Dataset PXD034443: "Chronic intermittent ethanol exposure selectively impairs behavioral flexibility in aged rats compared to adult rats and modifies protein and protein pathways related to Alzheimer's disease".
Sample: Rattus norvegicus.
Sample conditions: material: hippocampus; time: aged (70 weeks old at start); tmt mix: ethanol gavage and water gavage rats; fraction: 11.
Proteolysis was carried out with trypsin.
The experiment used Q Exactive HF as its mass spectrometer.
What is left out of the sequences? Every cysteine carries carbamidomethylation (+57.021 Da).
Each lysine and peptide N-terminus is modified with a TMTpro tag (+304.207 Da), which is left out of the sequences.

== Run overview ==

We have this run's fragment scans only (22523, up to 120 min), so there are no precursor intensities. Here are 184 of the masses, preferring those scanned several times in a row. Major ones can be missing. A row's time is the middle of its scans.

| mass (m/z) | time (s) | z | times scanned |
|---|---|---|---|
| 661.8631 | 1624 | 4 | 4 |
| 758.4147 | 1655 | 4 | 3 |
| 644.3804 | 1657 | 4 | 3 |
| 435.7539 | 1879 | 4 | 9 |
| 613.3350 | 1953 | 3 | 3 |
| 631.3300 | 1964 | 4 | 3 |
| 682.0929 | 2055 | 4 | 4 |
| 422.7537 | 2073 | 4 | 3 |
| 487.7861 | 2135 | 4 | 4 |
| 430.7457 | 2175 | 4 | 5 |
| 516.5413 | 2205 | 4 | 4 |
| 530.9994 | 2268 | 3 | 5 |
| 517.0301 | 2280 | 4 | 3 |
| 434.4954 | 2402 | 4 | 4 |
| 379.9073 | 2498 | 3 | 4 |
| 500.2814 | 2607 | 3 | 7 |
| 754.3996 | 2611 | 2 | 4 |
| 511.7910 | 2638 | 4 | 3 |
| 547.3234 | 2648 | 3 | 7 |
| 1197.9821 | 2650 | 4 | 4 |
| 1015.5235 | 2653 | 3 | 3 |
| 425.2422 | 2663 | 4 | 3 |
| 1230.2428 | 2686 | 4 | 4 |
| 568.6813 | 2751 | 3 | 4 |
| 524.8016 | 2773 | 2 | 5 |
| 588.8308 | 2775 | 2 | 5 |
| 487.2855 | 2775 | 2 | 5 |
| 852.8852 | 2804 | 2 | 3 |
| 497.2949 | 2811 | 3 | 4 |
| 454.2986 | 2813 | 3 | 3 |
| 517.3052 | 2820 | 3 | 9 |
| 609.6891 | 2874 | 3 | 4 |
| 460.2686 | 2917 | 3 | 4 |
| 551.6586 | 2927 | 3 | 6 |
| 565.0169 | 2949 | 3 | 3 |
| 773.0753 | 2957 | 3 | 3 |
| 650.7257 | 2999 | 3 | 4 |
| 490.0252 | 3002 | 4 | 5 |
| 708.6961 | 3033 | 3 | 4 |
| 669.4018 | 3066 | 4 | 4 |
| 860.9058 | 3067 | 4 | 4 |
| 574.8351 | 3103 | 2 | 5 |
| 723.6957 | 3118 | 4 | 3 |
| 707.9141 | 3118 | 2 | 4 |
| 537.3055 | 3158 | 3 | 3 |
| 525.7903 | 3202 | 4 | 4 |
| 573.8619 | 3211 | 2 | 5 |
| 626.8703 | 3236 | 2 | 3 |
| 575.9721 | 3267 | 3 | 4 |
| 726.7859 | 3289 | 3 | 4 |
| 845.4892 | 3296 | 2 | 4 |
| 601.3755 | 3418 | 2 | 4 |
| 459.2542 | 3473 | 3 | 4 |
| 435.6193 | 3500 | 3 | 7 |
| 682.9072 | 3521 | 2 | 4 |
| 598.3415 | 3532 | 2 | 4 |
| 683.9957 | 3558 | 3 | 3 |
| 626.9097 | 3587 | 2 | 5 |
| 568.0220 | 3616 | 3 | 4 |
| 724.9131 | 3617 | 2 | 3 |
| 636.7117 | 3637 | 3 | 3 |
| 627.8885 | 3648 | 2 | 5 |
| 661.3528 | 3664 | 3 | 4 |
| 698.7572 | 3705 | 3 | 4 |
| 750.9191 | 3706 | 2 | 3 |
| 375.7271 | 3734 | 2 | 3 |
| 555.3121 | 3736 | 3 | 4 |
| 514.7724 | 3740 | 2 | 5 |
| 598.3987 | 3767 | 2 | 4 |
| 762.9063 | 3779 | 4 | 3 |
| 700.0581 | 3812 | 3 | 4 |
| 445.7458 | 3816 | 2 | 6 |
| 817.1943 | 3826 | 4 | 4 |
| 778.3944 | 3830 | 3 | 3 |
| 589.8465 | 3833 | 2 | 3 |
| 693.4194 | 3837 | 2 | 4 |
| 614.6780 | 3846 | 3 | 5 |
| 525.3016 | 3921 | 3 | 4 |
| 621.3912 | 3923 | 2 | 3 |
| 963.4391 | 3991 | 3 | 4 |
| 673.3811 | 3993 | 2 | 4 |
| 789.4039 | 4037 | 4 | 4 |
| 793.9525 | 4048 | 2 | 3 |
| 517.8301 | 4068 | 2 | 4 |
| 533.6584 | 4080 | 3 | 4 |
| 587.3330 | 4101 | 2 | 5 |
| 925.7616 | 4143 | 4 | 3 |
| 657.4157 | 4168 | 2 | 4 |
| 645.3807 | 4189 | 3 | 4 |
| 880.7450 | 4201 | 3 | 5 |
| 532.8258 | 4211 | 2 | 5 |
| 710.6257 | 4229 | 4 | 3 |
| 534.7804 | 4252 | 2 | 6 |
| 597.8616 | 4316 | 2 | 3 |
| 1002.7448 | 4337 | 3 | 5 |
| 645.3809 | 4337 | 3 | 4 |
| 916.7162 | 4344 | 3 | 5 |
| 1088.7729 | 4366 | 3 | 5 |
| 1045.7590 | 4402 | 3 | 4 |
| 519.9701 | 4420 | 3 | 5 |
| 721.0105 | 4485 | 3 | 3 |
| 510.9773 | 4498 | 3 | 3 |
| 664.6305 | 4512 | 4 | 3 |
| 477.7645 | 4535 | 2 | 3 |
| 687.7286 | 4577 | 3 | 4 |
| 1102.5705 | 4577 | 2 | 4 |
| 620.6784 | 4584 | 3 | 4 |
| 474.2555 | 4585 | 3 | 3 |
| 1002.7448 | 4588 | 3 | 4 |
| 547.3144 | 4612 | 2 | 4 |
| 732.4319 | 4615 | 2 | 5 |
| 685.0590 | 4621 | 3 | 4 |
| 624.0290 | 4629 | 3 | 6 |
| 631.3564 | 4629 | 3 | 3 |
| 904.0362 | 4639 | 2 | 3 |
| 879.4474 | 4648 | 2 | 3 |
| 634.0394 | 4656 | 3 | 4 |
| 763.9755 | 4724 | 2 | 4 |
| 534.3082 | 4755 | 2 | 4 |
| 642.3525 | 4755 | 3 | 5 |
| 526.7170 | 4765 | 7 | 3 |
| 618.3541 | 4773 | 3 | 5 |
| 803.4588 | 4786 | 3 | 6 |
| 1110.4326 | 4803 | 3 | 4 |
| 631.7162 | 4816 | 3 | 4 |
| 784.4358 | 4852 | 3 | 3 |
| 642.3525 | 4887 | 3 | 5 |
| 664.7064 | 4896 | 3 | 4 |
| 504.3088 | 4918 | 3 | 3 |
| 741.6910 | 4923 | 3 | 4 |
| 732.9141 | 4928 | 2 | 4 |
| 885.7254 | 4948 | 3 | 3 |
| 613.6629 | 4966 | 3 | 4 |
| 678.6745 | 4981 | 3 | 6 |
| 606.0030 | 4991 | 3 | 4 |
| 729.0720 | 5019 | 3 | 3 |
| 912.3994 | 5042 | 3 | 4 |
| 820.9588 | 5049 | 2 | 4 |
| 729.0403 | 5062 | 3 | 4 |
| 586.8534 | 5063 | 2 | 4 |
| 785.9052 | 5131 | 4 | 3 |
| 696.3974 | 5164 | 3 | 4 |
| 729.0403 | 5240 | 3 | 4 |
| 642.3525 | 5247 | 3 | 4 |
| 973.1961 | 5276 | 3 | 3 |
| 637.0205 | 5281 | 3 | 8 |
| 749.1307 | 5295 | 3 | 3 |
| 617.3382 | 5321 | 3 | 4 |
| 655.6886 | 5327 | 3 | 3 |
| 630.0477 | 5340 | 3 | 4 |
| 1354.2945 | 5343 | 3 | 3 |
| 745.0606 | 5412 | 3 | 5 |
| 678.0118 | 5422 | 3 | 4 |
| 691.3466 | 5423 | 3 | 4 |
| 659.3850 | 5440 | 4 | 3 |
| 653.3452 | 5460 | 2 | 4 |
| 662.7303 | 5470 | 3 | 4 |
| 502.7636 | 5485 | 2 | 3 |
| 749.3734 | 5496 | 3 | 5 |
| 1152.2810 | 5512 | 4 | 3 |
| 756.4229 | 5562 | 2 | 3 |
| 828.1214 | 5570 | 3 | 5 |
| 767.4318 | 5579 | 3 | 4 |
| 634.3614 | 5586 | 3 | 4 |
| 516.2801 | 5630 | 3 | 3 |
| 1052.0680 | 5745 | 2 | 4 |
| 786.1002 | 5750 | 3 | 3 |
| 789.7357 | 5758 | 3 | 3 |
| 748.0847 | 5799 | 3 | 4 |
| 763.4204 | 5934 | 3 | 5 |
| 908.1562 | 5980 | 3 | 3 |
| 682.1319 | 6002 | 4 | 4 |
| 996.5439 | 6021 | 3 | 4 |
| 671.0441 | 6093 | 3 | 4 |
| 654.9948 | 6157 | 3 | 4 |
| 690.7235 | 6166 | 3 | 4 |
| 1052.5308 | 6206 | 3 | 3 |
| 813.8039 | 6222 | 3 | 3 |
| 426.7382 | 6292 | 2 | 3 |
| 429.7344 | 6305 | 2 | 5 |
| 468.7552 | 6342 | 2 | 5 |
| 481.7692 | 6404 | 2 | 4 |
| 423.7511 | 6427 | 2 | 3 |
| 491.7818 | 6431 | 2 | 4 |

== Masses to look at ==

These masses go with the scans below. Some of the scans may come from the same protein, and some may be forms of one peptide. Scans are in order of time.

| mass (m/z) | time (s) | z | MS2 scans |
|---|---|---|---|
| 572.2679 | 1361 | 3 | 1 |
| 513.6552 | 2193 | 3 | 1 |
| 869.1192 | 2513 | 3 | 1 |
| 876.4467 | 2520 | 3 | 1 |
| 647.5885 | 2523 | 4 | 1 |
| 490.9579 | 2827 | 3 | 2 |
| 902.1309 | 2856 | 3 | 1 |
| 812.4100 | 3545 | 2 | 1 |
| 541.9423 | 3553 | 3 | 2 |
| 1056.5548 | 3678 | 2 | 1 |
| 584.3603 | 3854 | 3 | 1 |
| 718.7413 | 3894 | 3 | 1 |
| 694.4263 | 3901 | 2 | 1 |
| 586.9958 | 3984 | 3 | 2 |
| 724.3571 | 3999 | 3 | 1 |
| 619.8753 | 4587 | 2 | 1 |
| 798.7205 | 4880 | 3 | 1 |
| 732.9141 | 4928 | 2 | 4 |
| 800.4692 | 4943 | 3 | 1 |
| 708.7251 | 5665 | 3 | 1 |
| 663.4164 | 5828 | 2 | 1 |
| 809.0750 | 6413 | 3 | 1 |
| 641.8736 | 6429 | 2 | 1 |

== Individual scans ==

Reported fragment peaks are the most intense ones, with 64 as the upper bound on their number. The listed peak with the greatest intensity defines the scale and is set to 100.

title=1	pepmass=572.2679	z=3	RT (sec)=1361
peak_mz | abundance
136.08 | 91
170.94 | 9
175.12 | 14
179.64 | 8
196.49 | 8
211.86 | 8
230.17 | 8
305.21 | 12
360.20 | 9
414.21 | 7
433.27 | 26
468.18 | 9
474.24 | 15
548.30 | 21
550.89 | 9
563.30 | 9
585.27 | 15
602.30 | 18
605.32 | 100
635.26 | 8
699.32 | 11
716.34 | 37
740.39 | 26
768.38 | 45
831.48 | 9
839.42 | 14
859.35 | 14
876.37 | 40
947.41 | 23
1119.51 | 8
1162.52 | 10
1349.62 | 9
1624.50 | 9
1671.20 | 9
Sequences that fit:
* QDGYACNQNQGR (near certain)
From: ADAM metallopeptidase domain 23 (Adam23, A0A8I6AMQ9)
Marked peaks: 175.12: y1; 360.20: y3; 474.24: y4; 602.30: y5; 716.34: y6; 876.37: y7; 947.41: y8; 433.27: b1; 548.30: b2; 605.32: b3; 768.38: b4; 839.42: b5; 585.27: y5-NH3; 699.32: y6-NH3; 859.35: y7-NH3; 740.39: a4; 136.08: imm(Y); 305.21: intact tag

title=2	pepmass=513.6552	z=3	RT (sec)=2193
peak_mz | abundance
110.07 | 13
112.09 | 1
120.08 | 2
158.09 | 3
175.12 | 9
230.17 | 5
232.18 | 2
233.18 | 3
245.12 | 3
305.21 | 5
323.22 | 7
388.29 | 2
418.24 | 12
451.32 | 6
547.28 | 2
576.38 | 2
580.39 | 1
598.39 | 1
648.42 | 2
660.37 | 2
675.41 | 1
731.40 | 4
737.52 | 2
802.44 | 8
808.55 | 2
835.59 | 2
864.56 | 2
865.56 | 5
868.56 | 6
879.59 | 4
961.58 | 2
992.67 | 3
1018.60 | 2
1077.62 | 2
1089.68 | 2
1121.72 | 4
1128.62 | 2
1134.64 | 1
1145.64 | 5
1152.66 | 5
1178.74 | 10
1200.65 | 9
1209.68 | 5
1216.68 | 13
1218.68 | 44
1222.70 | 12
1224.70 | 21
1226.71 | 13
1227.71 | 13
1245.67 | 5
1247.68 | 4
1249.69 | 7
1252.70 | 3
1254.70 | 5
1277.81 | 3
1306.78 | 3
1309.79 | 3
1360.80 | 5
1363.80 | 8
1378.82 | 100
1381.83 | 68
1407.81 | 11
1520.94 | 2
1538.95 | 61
Sequences that fit:
* KAALEGVSR (very likely)
From: E3 ubiquitin-protein ligase TRIM32 (Trim32, Q66H79)
Marked peaks: 175.12: y1; 418.24: y4; 547.28: y5; 660.37: y6; 731.40: y7; 802.44: y8; 737.52: b1; 808.55: b2; 879.59: b3; 992.67: b4; 1121.72: b5; 1178.74: b6; 1277.81: b7; 158.09: y1-NH3; 245.12: y2-NH3; 1538.95: precursor; 112.09: imm(R-NH3); 305.21: intact tag

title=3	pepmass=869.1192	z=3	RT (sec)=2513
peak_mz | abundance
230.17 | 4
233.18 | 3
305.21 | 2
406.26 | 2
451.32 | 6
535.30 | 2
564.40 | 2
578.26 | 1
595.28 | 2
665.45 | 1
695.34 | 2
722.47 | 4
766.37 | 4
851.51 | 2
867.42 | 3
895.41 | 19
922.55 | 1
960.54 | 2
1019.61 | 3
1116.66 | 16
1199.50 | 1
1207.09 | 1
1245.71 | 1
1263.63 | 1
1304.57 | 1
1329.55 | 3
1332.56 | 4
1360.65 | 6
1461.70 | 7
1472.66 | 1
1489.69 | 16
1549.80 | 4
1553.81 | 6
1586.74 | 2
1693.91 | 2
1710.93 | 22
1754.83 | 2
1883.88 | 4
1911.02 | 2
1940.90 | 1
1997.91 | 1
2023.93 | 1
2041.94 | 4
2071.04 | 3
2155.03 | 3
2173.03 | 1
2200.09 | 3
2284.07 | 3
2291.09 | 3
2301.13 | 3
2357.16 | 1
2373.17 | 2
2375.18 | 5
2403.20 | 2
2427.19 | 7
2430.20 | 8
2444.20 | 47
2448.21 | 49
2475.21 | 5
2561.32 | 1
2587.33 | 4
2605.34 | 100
Sequences that fit:
* TECAEPPRDEPPAEGTLK (near certain)
From: Serine/threonine-protein phosphatase 5 (Ppp5c, P53042)
Marked peaks: 451.32: y1; 564.40: y2; 665.45: y3; 722.47: y4; 851.51: y5; 922.55: y6; 1019.61: y7; 1116.66: y8; 1245.71: y9; 1710.93: y13; 1911.02: y15; 2071.04: y16; 2200.09: y17; 406.26: b1; 535.30: b2; 695.34: b3; 766.37: b4; 895.41: b5; 1360.65: b9; 1489.69: b10; 1586.74: b11; 1754.83: b13; 1883.88: b14; 1940.90: b15; 2041.94: b16; 2155.03: b17; 1693.91: y13-NH3; 1472.66: b10-NH3; 2023.93: b16-H2O; 867.42: a5; 1461.70: a10; 2605.34: precursor; 595.28: internal PPRDE; 305.21: intact tag

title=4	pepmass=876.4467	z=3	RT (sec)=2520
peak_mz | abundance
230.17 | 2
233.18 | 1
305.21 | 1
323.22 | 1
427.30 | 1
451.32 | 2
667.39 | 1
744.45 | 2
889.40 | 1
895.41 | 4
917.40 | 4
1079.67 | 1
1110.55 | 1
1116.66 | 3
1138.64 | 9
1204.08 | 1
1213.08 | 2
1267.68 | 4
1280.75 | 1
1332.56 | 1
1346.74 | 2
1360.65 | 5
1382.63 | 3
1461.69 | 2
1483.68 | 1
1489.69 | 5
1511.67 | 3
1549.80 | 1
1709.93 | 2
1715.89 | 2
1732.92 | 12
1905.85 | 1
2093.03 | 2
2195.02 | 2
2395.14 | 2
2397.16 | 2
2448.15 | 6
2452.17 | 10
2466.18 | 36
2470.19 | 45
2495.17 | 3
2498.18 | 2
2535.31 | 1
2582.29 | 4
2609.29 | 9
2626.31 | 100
Sequences that fit:
* TECAEPPRDEPPAEGTLK with a sodium ion in place of a proton (+21.982 Da) (unlocalised) (toss-up)
From: Serine/threonine-protein phosphatase 5 (Ppp5c, P53042), if the peptide is right
Marked peaks: 451.32: y1; 1116.66: y8; 1267.68: y9; 1732.92: y13; 2093.03: y16; 895.41: b5; 1360.65: b9; 1511.67: b10; 1905.85: b14; 1715.89: y13-NH3; 1483.68: a10; 305.21: intact tag

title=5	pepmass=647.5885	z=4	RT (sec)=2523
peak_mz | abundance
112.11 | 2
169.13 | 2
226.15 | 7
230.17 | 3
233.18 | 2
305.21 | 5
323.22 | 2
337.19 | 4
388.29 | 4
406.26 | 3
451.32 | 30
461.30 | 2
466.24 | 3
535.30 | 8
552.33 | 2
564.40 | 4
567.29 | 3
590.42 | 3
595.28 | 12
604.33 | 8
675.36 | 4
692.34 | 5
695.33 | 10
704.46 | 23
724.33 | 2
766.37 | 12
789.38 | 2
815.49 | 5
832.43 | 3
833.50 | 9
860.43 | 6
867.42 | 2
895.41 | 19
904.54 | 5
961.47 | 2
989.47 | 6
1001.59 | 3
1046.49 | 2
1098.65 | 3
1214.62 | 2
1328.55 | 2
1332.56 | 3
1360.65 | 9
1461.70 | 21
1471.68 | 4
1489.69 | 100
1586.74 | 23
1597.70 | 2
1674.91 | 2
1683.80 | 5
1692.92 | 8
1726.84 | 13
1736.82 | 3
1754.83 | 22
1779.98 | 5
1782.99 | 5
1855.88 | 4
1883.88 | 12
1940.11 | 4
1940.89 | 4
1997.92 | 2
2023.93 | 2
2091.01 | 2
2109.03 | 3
Compared with scan 3, the neutral mass is about 18.01 Da lighter. The peaks in common include scan 3's b9, b10, b11, b13, b14, b15, y1 and y2. Moved by the same mass: scan 3's b16 to 2023.93, y4 to 704.46, y5 to 833.50, y6 to 904.54, y7 to 1001.59.
Sequences that fit:
* TECAEPPRDEPPAEGT(-18.01)LK (very likely)
From: Serine/threonine-protein phosphatase 5 (Ppp5c, P53042)
Marked peaks: 451.32: y1; 564.40: y2; 704.46: y4; 833.50: y5; 904.54: y6; 1001.59: y7; 1098.65: y8; 1692.92: y13; 406.26: b1; 535.30: b2; 695.33: b3; 766.37: b4; 895.41: b5; 1360.65: b9; 1489.69: b10; 1586.74: b11; 1683.80: b12; 1754.83: b13; 1883.88: b14; 1940.89: b15; 2023.93: b16; 815.49: y5-H2O; 1674.91: y13-H2O; 1471.68: b10-H2O; 1736.82: b13-H2O; 867.42: a5; 1461.70: a10; 1726.84: a13; 1855.88: a14; 466.24: internal PPRD; 595.28: internal PPRDE; 692.34: internal PPRDEP; 305.21: intact tag

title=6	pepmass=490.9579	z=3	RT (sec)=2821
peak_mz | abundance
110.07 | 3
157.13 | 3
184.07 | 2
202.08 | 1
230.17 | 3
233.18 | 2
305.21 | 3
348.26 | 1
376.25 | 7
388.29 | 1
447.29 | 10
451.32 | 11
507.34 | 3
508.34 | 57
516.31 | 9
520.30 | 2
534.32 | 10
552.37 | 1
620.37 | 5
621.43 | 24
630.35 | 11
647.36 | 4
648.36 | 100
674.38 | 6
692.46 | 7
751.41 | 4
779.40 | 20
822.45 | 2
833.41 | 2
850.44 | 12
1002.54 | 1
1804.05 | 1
Sequences that fit:
* AASNMALGK (near certain)
From: Serine/threonine-protein phosphatase 5 (Ppp5c, P53042)
Marked peaks: 451.32: y1; 508.34: y2; 621.43: y3; 692.46: y4; 376.25: b1; 447.29: b2; 534.32: b3; 648.36: b4; 779.40: b5; 850.44: b6; 516.31: b3-H2O; 630.35: b4-H2O; 833.41: b6-NH3; 1002.54: b8-H2O; 348.26: a1; 620.37: a4; 751.41: a5; 822.45: a6; 184.07: internal SN-H2O; 202.08: internal SN; 305.21: intact tag

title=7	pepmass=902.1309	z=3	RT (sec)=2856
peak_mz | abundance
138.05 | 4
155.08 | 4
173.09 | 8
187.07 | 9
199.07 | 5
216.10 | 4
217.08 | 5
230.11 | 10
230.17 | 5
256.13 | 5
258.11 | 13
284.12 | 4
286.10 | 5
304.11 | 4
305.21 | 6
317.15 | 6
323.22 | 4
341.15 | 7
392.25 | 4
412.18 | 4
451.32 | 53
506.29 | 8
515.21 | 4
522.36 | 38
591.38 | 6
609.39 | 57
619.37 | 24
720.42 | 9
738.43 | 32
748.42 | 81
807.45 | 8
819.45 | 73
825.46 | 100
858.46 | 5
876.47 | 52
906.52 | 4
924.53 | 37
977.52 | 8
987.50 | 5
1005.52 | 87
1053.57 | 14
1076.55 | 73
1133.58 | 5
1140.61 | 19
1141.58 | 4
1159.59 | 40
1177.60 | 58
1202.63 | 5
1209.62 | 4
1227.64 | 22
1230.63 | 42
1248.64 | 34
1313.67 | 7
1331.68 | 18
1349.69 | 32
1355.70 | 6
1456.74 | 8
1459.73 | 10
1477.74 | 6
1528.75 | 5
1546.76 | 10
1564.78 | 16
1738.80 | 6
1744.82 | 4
Sequences that fit:
* SNLEAGEATATQSSEVSESAK (near certain)
From: PNMA family member 8A (Pnma8a, A0ABK0LV36)
Marked peaks: 451.32: y1; 522.36: y2; 609.39: y3; 738.43: y4; 825.46: y5; 924.53: y6; 1053.57: y7; 1140.61: y8; 1227.64: y9; 1355.70: y10; 1456.74: y11; 392.25: b1; 506.29: b2; 619.37: b3; 748.42: b4; 819.45: b5; 876.47: b6; 1005.52: b7; 1076.55: b8; 1177.60: b9; 1248.64: b10; 1349.69: b11; 1477.74: b12; 1564.78: b13; 720.42: y4-H2O; 807.45: y5-H2O; 906.52: y6-H2O; 1209.62: y9-H2O; 858.46: b6-H2O; 987.50: b7-H2O; 1159.59: b9-H2O; 1230.63: b10-H2O; 1331.68: b11-H2O; 1459.73: b12-H2O; 1546.76: b13-H2O; 591.38: a3; 977.52: a7; 155.08: internal AT-H2O; 173.09: internal AT; 187.07: internal GE; 199.07: internal SE-H2O; 216.10: internal QS; 217.08: internal SE; 230.11: internal TQ; 258.11: internal EAG; 286.10: internal SSE-H2O; 304.11: internal SSE; 317.15: internal TQS; 305.21: intact tag

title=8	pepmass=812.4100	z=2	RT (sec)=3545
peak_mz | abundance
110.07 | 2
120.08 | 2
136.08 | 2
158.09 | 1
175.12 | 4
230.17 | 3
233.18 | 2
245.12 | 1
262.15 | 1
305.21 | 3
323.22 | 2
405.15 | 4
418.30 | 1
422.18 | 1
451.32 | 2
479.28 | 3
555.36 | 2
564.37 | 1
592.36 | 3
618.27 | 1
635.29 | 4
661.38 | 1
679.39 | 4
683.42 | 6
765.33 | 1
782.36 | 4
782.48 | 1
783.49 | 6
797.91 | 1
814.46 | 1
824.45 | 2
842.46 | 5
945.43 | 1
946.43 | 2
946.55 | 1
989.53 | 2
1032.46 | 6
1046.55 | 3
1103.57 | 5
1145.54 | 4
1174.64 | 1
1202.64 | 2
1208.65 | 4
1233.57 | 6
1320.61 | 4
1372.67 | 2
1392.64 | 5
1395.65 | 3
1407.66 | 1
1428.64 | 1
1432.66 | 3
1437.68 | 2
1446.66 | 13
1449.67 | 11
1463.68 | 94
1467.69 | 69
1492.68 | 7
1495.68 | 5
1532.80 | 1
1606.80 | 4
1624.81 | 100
Sequences that fit:
* SSLSYFGGVCSR (near certain)
From: ADAM metallopeptidase domain 23 (Adam23, A0A8I6AMQ9)
Marked peaks: 175.12: y1; 262.15: y2; 422.18: y3; 635.29: y6; 782.36: y7; 945.43: y8; 1032.46: y9; 1145.54: y10; 479.28: b2; 592.36: b3; 679.39: b4; 842.46: b5; 989.53: b6; 1046.55: b7; 1103.57: b8; 1202.64: b9; 158.09: y1-NH3; 245.12: y2-NH3; 405.15: y3-NH3; 618.27: y6-NH3; 765.33: y7-NH3; 661.38: b4-H2O; 824.45: b5-H2O; 564.37: a3; 814.46: a5; 1174.64: a9; 120.08: imm(F); 136.08: imm(Y); 305.21: intact tag

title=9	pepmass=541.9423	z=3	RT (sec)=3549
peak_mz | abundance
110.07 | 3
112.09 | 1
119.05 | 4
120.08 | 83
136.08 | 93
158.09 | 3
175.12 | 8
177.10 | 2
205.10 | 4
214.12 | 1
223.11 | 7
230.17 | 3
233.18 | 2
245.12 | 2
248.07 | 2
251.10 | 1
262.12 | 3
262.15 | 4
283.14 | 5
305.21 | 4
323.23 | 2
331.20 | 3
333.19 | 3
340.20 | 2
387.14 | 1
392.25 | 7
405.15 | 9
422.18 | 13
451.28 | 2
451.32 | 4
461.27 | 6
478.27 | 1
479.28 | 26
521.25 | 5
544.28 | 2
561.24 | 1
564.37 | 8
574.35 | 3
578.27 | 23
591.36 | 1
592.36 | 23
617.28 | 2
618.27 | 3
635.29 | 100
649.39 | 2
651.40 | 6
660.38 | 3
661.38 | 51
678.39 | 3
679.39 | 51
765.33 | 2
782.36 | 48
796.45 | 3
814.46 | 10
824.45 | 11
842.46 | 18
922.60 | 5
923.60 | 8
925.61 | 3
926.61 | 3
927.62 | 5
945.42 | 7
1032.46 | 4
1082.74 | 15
The same neutral mass as scan 8, in a different charge state and at about the same time. The peaks in common include scan 8's b5, y1, y2, y3, y6, y7, y8 and y9.
Sequences that fit:
* SSLSYFGGVCSR (near certain)
From: ADAM metallopeptidase domain 23 (Adam23, A0A8I6AMQ9)
Marked peaks: 175.12: y1; 262.15: y2; 422.18: y3; 521.25: y4; 578.27: y5; 635.29: y6; 782.36: y7; 945.42: y8; 1032.46: y9; 392.25: b1; 479.28: b2; 592.36: b3; 679.39: b4; 842.46: b5; 158.09: y1-NH3; 245.12: y2-NH3; 405.15: y3-NH3; 561.24: y5-NH3; 617.28: y6-H2O; 618.27: y6-NH3; 765.33: y7-NH3; 461.27: b2-H2O; 574.35: b3-H2O; 661.38: b4-H2O; 824.45: b5-H2O; 451.28: a2; 564.37: a3; 651.40: a4; 814.46: a5; 177.10: internal FG-CO; 205.10: internal FG; 214.12: internal GGV; 223.11: internal SY-CO; 248.07: internal CS; 251.10: internal SY; 262.12: internal FGG; 112.09: imm(R-NH3); 120.08: imm(F); 136.08: imm(Y); 305.21: intact tag

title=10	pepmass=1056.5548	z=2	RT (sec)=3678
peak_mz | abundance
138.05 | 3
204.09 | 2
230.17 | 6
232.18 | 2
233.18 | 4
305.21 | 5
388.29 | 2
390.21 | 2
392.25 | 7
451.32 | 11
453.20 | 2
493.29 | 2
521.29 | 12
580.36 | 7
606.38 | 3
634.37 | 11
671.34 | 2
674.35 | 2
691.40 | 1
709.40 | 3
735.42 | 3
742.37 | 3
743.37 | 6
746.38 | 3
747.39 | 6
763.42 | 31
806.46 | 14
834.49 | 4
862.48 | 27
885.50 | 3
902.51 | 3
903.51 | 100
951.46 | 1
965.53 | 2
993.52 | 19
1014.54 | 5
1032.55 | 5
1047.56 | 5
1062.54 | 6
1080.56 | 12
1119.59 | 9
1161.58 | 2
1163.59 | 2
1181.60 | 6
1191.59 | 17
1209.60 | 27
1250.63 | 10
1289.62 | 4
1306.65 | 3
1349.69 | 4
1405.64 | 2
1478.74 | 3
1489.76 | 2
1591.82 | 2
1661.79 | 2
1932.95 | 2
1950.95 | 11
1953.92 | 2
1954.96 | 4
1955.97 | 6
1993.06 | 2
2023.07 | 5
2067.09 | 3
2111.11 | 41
Sequences that fit:
* SEIEVMSEPPEEK (near certain)
From: SLIT-ROBO Rho GTPase-activating protein 2 (Srgap2, D4A208)
Marked peaks: 451.32: y1; 580.36: y2; 709.40: y3; 806.46: y4; 903.51: y5; 1032.55: y6; 1119.59: y7; 1250.63: y8; 1349.69: y9; 1478.74: y10; 1591.82: y11; 392.25: b1; 521.29: b2; 634.37: b3; 763.42: b4; 862.48: b5; 993.52: b6; 1080.56: b7; 1209.60: b8; 1306.65: b9; 1661.79: b12; 691.40: y3-H2O; 885.50: y5-H2O; 1014.54: y6-H2O; 1062.54: b7-H2O; 1191.59: b8-H2O; 493.29: a2; 606.38: a3; 735.42: a4; 834.49: a5; 965.53: a6; 1181.60: a8; 1047.56: precursor-H2O(2+); 453.20: internal EPPE; 305.21: intact tag

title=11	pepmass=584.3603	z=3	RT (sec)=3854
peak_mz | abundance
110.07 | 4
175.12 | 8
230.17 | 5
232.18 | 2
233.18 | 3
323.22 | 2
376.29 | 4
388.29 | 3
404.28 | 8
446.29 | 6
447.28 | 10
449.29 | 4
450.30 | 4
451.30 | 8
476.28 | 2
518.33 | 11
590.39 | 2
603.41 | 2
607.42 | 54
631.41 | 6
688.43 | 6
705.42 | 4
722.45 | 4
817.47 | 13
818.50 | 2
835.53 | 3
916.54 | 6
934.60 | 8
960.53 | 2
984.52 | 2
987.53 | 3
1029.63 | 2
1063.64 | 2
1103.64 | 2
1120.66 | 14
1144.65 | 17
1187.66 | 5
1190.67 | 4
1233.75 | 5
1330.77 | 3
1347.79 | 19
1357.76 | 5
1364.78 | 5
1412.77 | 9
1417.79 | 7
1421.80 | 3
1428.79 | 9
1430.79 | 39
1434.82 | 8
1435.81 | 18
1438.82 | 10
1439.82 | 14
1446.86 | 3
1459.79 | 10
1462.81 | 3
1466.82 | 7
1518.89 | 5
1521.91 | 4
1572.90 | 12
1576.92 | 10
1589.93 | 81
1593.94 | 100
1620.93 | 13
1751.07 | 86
Sequences that fit:
* VNIGEVLDKR (near certain)
From: Serine/threonine-protein kinase PRP4 homolog (Prp4k, Q5RKH1)
Marked peaks: 175.12: y1; 607.42: y2; 722.45: y3; 835.53: y4; 934.60: y5; 1063.64: y6; 1120.66: y7; 1233.75: y8; 1347.79: y9; 404.28: b1; 518.33: b2; 631.41: b3; 688.43: b4; 817.47: b5; 916.54: b6; 1029.63: b7; 1144.65: b8; 590.39: y2-NH3; 705.42: y3-NH3; 818.50: y4-NH3; 1103.64: y7-NH3; 1330.77: y9-NH3; 376.29: a1; 603.41: a3; 1751.07: precursor

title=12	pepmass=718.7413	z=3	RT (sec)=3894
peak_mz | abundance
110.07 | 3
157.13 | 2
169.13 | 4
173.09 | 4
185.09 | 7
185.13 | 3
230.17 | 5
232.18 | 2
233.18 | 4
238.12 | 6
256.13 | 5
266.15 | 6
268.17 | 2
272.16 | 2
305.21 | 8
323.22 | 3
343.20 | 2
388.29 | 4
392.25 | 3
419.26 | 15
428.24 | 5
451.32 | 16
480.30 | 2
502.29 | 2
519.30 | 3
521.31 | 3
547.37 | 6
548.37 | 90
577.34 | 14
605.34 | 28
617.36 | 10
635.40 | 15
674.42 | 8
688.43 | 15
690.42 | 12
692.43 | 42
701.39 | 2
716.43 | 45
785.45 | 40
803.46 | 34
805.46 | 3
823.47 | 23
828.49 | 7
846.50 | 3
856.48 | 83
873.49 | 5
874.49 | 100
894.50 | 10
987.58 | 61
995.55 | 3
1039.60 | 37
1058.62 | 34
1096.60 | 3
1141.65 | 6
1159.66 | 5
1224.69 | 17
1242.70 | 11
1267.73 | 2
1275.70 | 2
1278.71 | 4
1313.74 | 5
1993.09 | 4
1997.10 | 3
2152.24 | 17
Sequences that fit:
* SQPVSAIATTAMGSPK (near certain)
From: Tenascin (Tnc, A0A8I6ARC1)
Marked peaks: 451.32: y1; 548.37: y2; 635.40: y3; 692.43: y4; 823.47: y5; 894.50: y6; 995.55: y7; 1096.60: y8; 392.25: b1; 617.36: b3; 716.43: b4; 803.46: b5; 874.49: b6; 987.58: b7; 1058.62: b8; 1159.66: b9; 674.42: y4-H2O; 805.46: y5-H2O; 502.29: b2-H2O; 785.45: b5-H2O; 856.48: b6-H2O; 1141.65: b9-H2O; 1242.70: b10-H2O; 1313.74: b11-H2O; 688.43: a4; 846.50: a6; 157.13: internal AI-CO; 173.09: internal AT; 185.09: internal SP; 185.13: internal AI; 272.16: internal SAI; 343.20: internal SAIA; 305.21: intact tag

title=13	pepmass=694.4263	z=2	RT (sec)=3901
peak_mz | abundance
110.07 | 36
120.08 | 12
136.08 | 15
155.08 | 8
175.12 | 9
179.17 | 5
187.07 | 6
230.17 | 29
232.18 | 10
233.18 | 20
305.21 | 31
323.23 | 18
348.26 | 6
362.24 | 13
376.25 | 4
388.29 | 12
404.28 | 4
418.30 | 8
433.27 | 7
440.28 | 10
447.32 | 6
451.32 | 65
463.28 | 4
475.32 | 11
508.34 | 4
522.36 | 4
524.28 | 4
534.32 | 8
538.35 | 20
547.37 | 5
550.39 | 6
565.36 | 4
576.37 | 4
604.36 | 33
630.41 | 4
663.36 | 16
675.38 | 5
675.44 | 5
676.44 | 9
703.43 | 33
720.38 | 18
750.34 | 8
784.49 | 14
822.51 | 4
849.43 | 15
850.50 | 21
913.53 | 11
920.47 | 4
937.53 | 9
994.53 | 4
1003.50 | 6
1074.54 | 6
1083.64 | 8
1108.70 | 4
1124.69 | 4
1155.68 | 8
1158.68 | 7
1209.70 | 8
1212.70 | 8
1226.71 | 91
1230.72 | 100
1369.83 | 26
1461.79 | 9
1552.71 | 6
Sequences that fit:
* GIEVFSK (near certain)
From: Sorting nexin 25 (Snx25, A0A8I5ZS17)
Marked peaks: 451.32: y1; 538.35: y2; 784.49: y4; 913.53: y5; 362.24: b1; 475.32: b2; 604.36: b3; 703.43: b4; 850.50: b5; 937.53: b6; 447.32: a2; 576.37: a3; 675.44: a4; 822.51: a5; 120.08: imm(F); 305.21: intact tag

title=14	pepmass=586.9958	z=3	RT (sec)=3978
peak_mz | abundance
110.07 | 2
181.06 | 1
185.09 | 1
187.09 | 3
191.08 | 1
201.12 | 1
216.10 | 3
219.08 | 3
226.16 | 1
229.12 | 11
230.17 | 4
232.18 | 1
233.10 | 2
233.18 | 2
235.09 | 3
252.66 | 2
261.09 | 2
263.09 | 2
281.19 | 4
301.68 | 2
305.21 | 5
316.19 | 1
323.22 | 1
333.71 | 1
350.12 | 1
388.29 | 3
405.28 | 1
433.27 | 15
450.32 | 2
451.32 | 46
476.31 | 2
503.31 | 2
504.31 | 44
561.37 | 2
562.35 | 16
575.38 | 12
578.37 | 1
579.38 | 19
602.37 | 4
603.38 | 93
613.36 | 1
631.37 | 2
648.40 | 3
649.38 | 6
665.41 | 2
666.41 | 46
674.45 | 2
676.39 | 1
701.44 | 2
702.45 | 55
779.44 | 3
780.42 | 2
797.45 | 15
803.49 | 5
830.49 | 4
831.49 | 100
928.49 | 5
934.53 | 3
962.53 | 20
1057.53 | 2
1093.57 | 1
Sequences that fit:
* QAVVEMMSQK (near certain)
From: Prefoldin subunit 5 (Pfdn5, B5DFN4)
Marked peaks: 451.32: y1; 226.16: y1(2+); 579.38: y2; 666.41: y3; 333.71: y3(2+); 797.45: y4; 928.49: y5; 1057.53: y6; 433.27: b1; 504.31: b2; 603.38: b3; 702.45: b4; 831.49: b5; 962.53: b6; 1093.57: b7; 561.37: y2-H2O; 562.35: y2-NH3; 648.40: y3-H2O; 649.38: y3-NH3; 779.44: y4-H2O; 780.42: y4-NH3; 405.28: a1; 476.31: a2; 575.38: a3; 674.45: a4; 803.49: a5; 934.53: a6; 191.08: internal MS-CO; 201.12: internal VE-CO; 216.10: internal SQ; 219.08: internal MS; 229.12: internal VE; 233.10: internal EM-CO; 235.09: internal MM-CO; 261.09: internal EM; 263.09: internal MM; 350.12: internal MMS; 305.21: intact tag

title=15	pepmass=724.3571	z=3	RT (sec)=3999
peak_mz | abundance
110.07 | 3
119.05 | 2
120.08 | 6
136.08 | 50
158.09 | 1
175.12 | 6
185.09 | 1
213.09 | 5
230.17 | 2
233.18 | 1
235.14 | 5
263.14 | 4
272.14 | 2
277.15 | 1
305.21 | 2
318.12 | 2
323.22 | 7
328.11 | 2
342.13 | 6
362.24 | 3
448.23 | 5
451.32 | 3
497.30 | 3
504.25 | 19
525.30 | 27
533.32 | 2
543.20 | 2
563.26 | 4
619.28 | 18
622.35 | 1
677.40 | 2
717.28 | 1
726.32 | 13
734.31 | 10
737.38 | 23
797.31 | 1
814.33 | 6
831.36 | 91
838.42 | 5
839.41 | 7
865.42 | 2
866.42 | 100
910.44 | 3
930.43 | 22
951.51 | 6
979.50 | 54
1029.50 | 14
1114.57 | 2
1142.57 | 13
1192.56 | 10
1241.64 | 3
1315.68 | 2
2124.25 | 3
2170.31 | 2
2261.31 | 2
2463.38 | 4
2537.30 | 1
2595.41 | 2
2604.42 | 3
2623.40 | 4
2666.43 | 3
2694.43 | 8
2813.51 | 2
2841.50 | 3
Sequences that fit:
* GYPDEIYVVPDDSQNR (near certain)
From: Rho GTPase-activating protein 5 (Arhgap5, A6HBI5)
Marked peaks: 175.12: y1; 504.25: y4; 619.28: y5; 734.31: y6; 831.36: y7; 930.43: y8; 1029.50: y9; 1192.56: y10; 362.24: b1; 525.30: b2; 622.35: b3; 737.38: b4; 866.42: b5; 979.50: b6; 1142.57: b7; 1241.64: b8; 158.09: y1-NH3; 272.14: y2-NH3; 717.28: y6-NH3; 814.33: y7-NH3; 497.30: a2; 838.42: a5; 951.51: a6; 1114.57: a7; 185.09: internal PD-CO; 213.09: internal PD; 235.14: internal YV-CO; 263.14: internal YV; 277.15: internal IY; 328.11: internal PDD; 342.13: internal PDE; 543.20: internal PDDSQ; 136.08: imm(Y); 305.21: intact tag

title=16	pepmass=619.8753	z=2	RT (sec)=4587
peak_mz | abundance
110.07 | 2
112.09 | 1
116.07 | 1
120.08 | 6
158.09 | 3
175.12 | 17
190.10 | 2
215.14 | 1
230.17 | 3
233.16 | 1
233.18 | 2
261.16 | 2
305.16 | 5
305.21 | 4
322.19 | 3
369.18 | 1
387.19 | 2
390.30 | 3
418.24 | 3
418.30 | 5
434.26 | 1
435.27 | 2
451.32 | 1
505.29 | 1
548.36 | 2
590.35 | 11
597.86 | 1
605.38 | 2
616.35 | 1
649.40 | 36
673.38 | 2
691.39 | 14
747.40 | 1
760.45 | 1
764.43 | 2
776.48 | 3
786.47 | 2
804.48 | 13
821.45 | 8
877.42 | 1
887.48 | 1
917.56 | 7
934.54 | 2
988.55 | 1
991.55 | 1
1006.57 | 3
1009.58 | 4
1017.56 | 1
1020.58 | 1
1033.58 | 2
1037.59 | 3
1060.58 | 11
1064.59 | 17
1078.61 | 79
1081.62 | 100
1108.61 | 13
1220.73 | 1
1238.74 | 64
Sequences that fit:
* IGDTILFR (near certain)
From: NADH-cytochrome b5 reductase 2 (Cyb5r2, Q6AY12)
Marked peaks: 175.12: y1; 322.19: y2; 435.27: y3; 548.36: y4; 649.40: y5; 764.43: y6; 821.45: y7; 418.30: b1; 590.35: b3; 691.39: b4; 804.48: b5; 917.56: b6; 158.09: y1-NH3; 305.16: y2-NH3; 418.24: y3-NH3; 747.40: y6-NH3; 673.38: b4-H2O; 786.47: b5-H2O; 390.30: a1; 776.48: a5; 1238.74: precursor; 387.19: internal GDTI; 112.09: imm(R-NH3); 120.08: imm(F); 305.21: intact tag

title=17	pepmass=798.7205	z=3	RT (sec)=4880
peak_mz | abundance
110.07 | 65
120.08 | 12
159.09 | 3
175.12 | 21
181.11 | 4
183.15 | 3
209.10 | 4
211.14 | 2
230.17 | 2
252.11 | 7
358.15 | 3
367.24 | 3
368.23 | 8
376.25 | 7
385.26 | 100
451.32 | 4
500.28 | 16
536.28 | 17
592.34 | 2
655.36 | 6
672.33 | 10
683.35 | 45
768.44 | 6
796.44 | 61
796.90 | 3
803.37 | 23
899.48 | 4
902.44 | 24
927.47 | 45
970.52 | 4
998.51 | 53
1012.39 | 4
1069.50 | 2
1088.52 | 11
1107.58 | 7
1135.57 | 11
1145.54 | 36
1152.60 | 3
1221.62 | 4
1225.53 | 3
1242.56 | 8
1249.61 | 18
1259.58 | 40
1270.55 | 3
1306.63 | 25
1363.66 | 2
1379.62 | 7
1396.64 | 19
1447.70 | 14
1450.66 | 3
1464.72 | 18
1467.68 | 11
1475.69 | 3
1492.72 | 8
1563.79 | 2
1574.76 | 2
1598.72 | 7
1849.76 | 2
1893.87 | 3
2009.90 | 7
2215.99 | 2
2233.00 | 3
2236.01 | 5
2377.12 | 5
Sequences that fit:
* ACFLMAHNGWVMGDDPLR (near certain)
From: Glycogen debranching enzyme (Agl, A6HVA9)
Marked peaks: 175.12: y1; 385.26: y3; 500.28: y4; 672.33: y6; 803.37: y7; 902.44: y8; 1088.52: y9; 1145.54: y10; 1259.58: y11; 1396.64: y12; 1467.68: y13; 1598.72: y14; 376.25: b1; 536.28: b2; 683.35: b3; 796.44: b4; 927.47: b5; 998.51: b6; 1135.57: b7; 1249.61: b8; 1306.63: b9; 1492.72: b10; 2009.90: b15; 367.24: y3-H2O; 368.23: y3-NH3; 1242.56: y11-NH3; 1379.62: y12-NH3; 1450.66: y13-NH3; 1475.69: b10-NH3; 1574.76: b11-NH3; 655.36: a3; 768.44: a4; 899.48: a5; 970.52: a6; 1107.58: a7; 1221.62: a8; 1464.72: a10; 181.11: internal AH-CO; 183.15: internal PL-CO; 209.10: internal AH; 211.14: internal PL; 252.11: internal HN; 358.15: internal NGW; 110.07: imm(H); 120.08: imm(F); 159.09: imm(W)

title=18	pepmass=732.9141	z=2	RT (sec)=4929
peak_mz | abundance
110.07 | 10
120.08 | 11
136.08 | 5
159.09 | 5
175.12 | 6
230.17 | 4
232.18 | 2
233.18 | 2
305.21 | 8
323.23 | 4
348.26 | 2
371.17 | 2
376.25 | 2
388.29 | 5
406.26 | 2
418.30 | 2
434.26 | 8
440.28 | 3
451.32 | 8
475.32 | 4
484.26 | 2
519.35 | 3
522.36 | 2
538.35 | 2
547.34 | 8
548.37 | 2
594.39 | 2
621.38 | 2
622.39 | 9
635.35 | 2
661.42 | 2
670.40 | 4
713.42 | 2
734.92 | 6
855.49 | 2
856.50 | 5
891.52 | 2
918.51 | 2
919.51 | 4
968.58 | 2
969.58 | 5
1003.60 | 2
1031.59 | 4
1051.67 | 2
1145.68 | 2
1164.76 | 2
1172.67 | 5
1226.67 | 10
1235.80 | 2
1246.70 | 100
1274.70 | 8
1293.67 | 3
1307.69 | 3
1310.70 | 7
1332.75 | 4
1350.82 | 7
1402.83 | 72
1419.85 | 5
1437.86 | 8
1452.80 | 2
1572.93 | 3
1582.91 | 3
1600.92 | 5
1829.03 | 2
Sequences that fit: none found

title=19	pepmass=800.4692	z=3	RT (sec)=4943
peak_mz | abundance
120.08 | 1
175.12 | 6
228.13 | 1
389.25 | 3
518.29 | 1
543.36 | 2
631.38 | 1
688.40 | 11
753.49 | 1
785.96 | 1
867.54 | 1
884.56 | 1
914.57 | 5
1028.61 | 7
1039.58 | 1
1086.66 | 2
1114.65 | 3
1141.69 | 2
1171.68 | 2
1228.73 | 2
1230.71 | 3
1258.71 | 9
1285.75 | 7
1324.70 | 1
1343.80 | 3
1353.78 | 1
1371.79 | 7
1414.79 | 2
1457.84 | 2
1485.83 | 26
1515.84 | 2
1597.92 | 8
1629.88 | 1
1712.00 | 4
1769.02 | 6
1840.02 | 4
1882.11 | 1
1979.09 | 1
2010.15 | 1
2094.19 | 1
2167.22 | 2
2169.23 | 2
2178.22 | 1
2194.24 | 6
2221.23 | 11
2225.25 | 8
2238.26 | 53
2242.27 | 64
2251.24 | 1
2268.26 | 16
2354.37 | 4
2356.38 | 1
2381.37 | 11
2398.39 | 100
Sequences that fit:
* VRPLNTEGSLNLLGLETIR (near certain)
From: Serine/threonine-protein kinase MRCK alpha (Cdc42bpa, O54874)
Marked peaks: 175.12: y1; 389.25: y3; 518.29: y4; 631.38: y5; 688.40: y6; 914.57: y8; 1028.61: y9; 1141.69: y10; 1228.73: y11; 1285.75: y12; 1414.79: y13; 1515.84: y14; 1629.88: y15; 1840.02: y17; 884.56: b5; 1114.65: b7; 1171.68: b8; 1258.71: b9; 1371.79: b10; 1485.83: b11; 1712.00: b13; 1769.02: b14; 1882.11: b15; 1979.09: y18-NH3; 543.36: b2-NH3; 753.49: b4-NH3; 867.54: b5-NH3; 1353.78: b10-H2O; 2094.19: b17-H2O; 1086.66: a7; 1230.71: a9; 1343.80: a10; 1457.84: a11

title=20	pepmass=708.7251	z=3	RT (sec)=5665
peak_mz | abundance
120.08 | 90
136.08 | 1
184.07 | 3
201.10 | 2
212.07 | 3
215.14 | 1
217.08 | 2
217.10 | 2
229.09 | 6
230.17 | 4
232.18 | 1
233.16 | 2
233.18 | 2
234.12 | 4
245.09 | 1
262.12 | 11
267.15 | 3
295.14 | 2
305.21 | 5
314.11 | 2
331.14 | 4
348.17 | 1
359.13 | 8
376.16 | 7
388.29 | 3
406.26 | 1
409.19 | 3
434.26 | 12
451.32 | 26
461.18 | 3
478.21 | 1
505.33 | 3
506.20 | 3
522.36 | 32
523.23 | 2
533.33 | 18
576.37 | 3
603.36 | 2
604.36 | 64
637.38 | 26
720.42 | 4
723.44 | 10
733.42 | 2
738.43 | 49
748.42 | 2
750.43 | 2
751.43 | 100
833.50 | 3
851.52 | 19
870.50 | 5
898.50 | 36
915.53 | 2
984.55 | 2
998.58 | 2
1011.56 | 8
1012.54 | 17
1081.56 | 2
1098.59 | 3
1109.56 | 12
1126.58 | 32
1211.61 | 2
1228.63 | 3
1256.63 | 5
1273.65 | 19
Sequences that fit:
* EVAFFNNFLTDAK (near certain)
From: Arsenite-resistance protein 2 (Srrt, A0A8I6AM26)
Marked peaks: 451.32: y1; 522.36: y2; 637.38: y3; 738.43: y4; 851.52: y5; 998.58: y6; 434.26: b1; 533.33: b2; 604.36: b3; 751.43: b4; 898.50: b5; 1012.54: b6; 1126.58: b7; 1273.65: b8; 720.42: y4-H2O; 833.50: y5-H2O; 733.42: b4-H2O; 1109.56: b7-NH3; 1256.63: b8-NH3; 406.26: a1; 505.33: a2; 576.37: a3; 723.44: a4; 870.50: a5; 984.55: a6; 1098.59: a7; 201.10: internal NN-CO; 215.14: internal LT; 217.08: internal TD; 229.09: internal NN; 234.12: internal FN-CO; 262.12: internal FN; 267.15: internal FF-CO; 295.14: internal FF; 376.16: internal FNN; 409.19: internal FFN; 523.23: internal FFNN; 120.08: imm(F); 305.21: intact tag

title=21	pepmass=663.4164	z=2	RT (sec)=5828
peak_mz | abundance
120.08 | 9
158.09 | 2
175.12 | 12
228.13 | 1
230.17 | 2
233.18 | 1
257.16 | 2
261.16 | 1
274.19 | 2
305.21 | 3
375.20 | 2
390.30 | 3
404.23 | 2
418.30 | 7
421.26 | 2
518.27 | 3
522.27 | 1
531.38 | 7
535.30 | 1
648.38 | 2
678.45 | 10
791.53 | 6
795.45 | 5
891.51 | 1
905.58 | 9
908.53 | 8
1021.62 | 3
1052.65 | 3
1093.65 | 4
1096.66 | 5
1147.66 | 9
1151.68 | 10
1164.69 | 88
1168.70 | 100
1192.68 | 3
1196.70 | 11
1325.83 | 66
Sequences that fit:
* LIFLNFVR (near certain)
From: Lysophosphatidylserine lipase ABHD12 (Abhd12, Q6AYT7)
Marked peaks: 175.12: y1; 274.19: y2; 421.26: y3; 535.30: y4; 648.38: y5; 795.45: y6; 908.53: y7; 418.30: b1; 531.38: b2; 678.45: b3; 791.53: b4; 905.58: b5; 1052.65: b6; 158.09: y1-NH3; 257.16: y2-NH3; 404.23: y3-NH3; 518.27: y4-NH3; 891.51: y7-NH3; 390.30: a1; 1325.83: precursor; 375.20: internal FLN; 522.27: internal FLNF; 120.08: imm(F); 305.21: intact tag

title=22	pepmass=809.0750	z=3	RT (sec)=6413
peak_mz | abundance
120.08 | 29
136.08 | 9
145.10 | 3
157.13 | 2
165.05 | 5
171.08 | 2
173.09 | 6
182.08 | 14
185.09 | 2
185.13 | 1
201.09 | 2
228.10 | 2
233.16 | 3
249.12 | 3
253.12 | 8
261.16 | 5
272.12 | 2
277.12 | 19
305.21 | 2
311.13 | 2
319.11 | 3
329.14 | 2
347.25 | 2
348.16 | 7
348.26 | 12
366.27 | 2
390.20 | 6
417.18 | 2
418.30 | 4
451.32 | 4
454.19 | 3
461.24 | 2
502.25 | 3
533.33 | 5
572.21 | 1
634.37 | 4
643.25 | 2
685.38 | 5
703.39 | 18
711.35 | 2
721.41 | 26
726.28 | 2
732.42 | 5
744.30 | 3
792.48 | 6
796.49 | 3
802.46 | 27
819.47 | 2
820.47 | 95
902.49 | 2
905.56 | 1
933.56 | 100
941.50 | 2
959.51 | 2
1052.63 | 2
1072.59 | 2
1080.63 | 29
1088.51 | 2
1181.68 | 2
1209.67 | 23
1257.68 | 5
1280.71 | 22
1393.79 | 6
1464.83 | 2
Sequences that fit:
* LDTSVIFEALATGCTSTTAY (near certain)
From: Isobutyryl-CoA dehydrogenase, mitochondrial (Acad8, A0A8I5ZQL5)
Marked peaks: 182.08: y1; 253.12: y2; 418.30: b1; 533.33: b2; 634.37: b3; 721.41: b4; 820.47: b5; 933.56: b6; 1080.63: b7; 1209.67: b8; 1280.71: b9; 1393.79: b10; 1464.83: b11; 703.39: b4-H2O; 802.46: b5-H2O; 792.48: a5; 905.56: a6; 1052.63: a7; 1181.68: a8; 145.10: internal AT-CO; 157.13: internal AL-CO; 173.09: internal AT; 185.13: internal AL; 201.09: internal EA; 233.16: internal IF-CO; 249.12: internal FE-CO; 261.16: internal IF; 277.12: internal FE; 319.11: internal TGC; 348.16: internal FEA; 390.20: internal IFE; 461.24: internal IFEA; 120.08: imm(F); 136.08: imm(Y); 305.21: intact tag

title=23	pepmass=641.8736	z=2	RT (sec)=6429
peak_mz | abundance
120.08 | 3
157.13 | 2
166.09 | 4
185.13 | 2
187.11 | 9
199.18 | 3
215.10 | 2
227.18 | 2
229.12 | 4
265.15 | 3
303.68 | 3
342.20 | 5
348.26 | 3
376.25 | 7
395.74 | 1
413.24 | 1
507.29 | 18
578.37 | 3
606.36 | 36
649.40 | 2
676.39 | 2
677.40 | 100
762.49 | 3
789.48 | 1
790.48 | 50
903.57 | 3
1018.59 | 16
Sequences that fit:
* AMVALIDVF (near certain)
From: Protein S100-B (S100b, P04631)
Marked peaks: 166.09: y1; 265.15: y2; 376.25: b1; 507.29: b2; 606.36: b3; 677.40: b4; 790.48: b5; 903.57: b6; 1018.59: b7; 348.26: a1; 578.37: a3; 649.40: a4; 762.49: a5; 157.13: internal AL-CO; 185.13: internal AL; 187.11: internal DV-CO; 199.18: internal LI-CO; 215.10: internal DV; 227.18: internal LI; 229.12: internal ID; 342.20: internal LID; 413.24: internal ALID; 120.08: imm(F)

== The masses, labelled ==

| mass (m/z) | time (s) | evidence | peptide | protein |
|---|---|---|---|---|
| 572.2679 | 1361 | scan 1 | QDGYACNQNQGR | Adam23 |
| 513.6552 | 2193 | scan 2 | KAALEGVSR | Trim32 |
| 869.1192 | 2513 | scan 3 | TECAEPPRDEPPAEGTLK | Ppp5c |
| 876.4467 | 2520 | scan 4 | TECAEPPRDEPPAEGTLK + a sodium ion in place of a proton (+21.982 Da) (site open) (only a guess) | Ppp5c, if the peptide is right |
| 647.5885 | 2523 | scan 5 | TECAEPPRDEPPAEGT(-18.01)LK | Ppp5c |
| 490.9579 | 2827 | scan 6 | AASNMALGK | Ppp5c |
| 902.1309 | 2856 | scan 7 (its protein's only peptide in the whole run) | SNLEAGEATATQSSEVSESAK | Pnma8a (rests on one peptide) |
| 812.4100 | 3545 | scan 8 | SSLSYFGGVCSR | Adam23 |
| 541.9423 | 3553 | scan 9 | SSLSYFGGVCSR | Adam23 |
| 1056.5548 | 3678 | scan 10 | SEIEVMSEPPEEK | Srgap2 |
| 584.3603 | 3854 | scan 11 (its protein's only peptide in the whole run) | VNIGEVLDKR | Prp4k (rests on one peptide) |
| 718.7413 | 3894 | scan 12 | SQPVSAIATTAMGSPK | Tnc |
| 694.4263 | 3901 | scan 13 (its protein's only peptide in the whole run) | GIEVFSK | Snx25 (rests on one peptide) |
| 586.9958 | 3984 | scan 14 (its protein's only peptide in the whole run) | QAVVEMMSQK | Pfdn5 (rests on one peptide) |
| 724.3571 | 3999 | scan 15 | GYPDEIYVVPDDSQNR | Arhgap5 |
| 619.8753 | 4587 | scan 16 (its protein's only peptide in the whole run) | IGDTILFR | Cyb5r2 (rests on one peptide) |
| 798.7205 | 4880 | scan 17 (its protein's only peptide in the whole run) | ACFLMAHNGWVMGDDPLR | Agl (rests on one peptide) |
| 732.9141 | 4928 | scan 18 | unknown | - |
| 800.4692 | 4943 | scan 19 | VRPLNTEGSLNLLGLETIR | Cdc42bpa |
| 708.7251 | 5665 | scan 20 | EVAFFNNFLTDAK | Srrt |
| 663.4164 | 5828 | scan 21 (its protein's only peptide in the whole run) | LIFLNFVR | Abhd12 (rests on one peptide) |
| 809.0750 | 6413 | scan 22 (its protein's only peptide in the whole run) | LDTSVIFEALATGCTSTTAY | Acad8 (rests on one peptide) |
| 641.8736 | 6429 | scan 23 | AMVALIDVF | S100b |

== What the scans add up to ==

- Scans 1, 8 and 9: 2 peptides of ADAM metallopeptidase domain 23 (Adam23, A0A8I6AMQ9). These scans cover residues 395-406 and 583-594 of its 879 residues.
- Scans 3, 5 and 6: 2 peptides of Serine/threonine-protein phosphatase 5 (Ppp5c, P53042). These scans cover residues 9-26 and 103-111 of its 499 residues. Scan 4 may belong here too.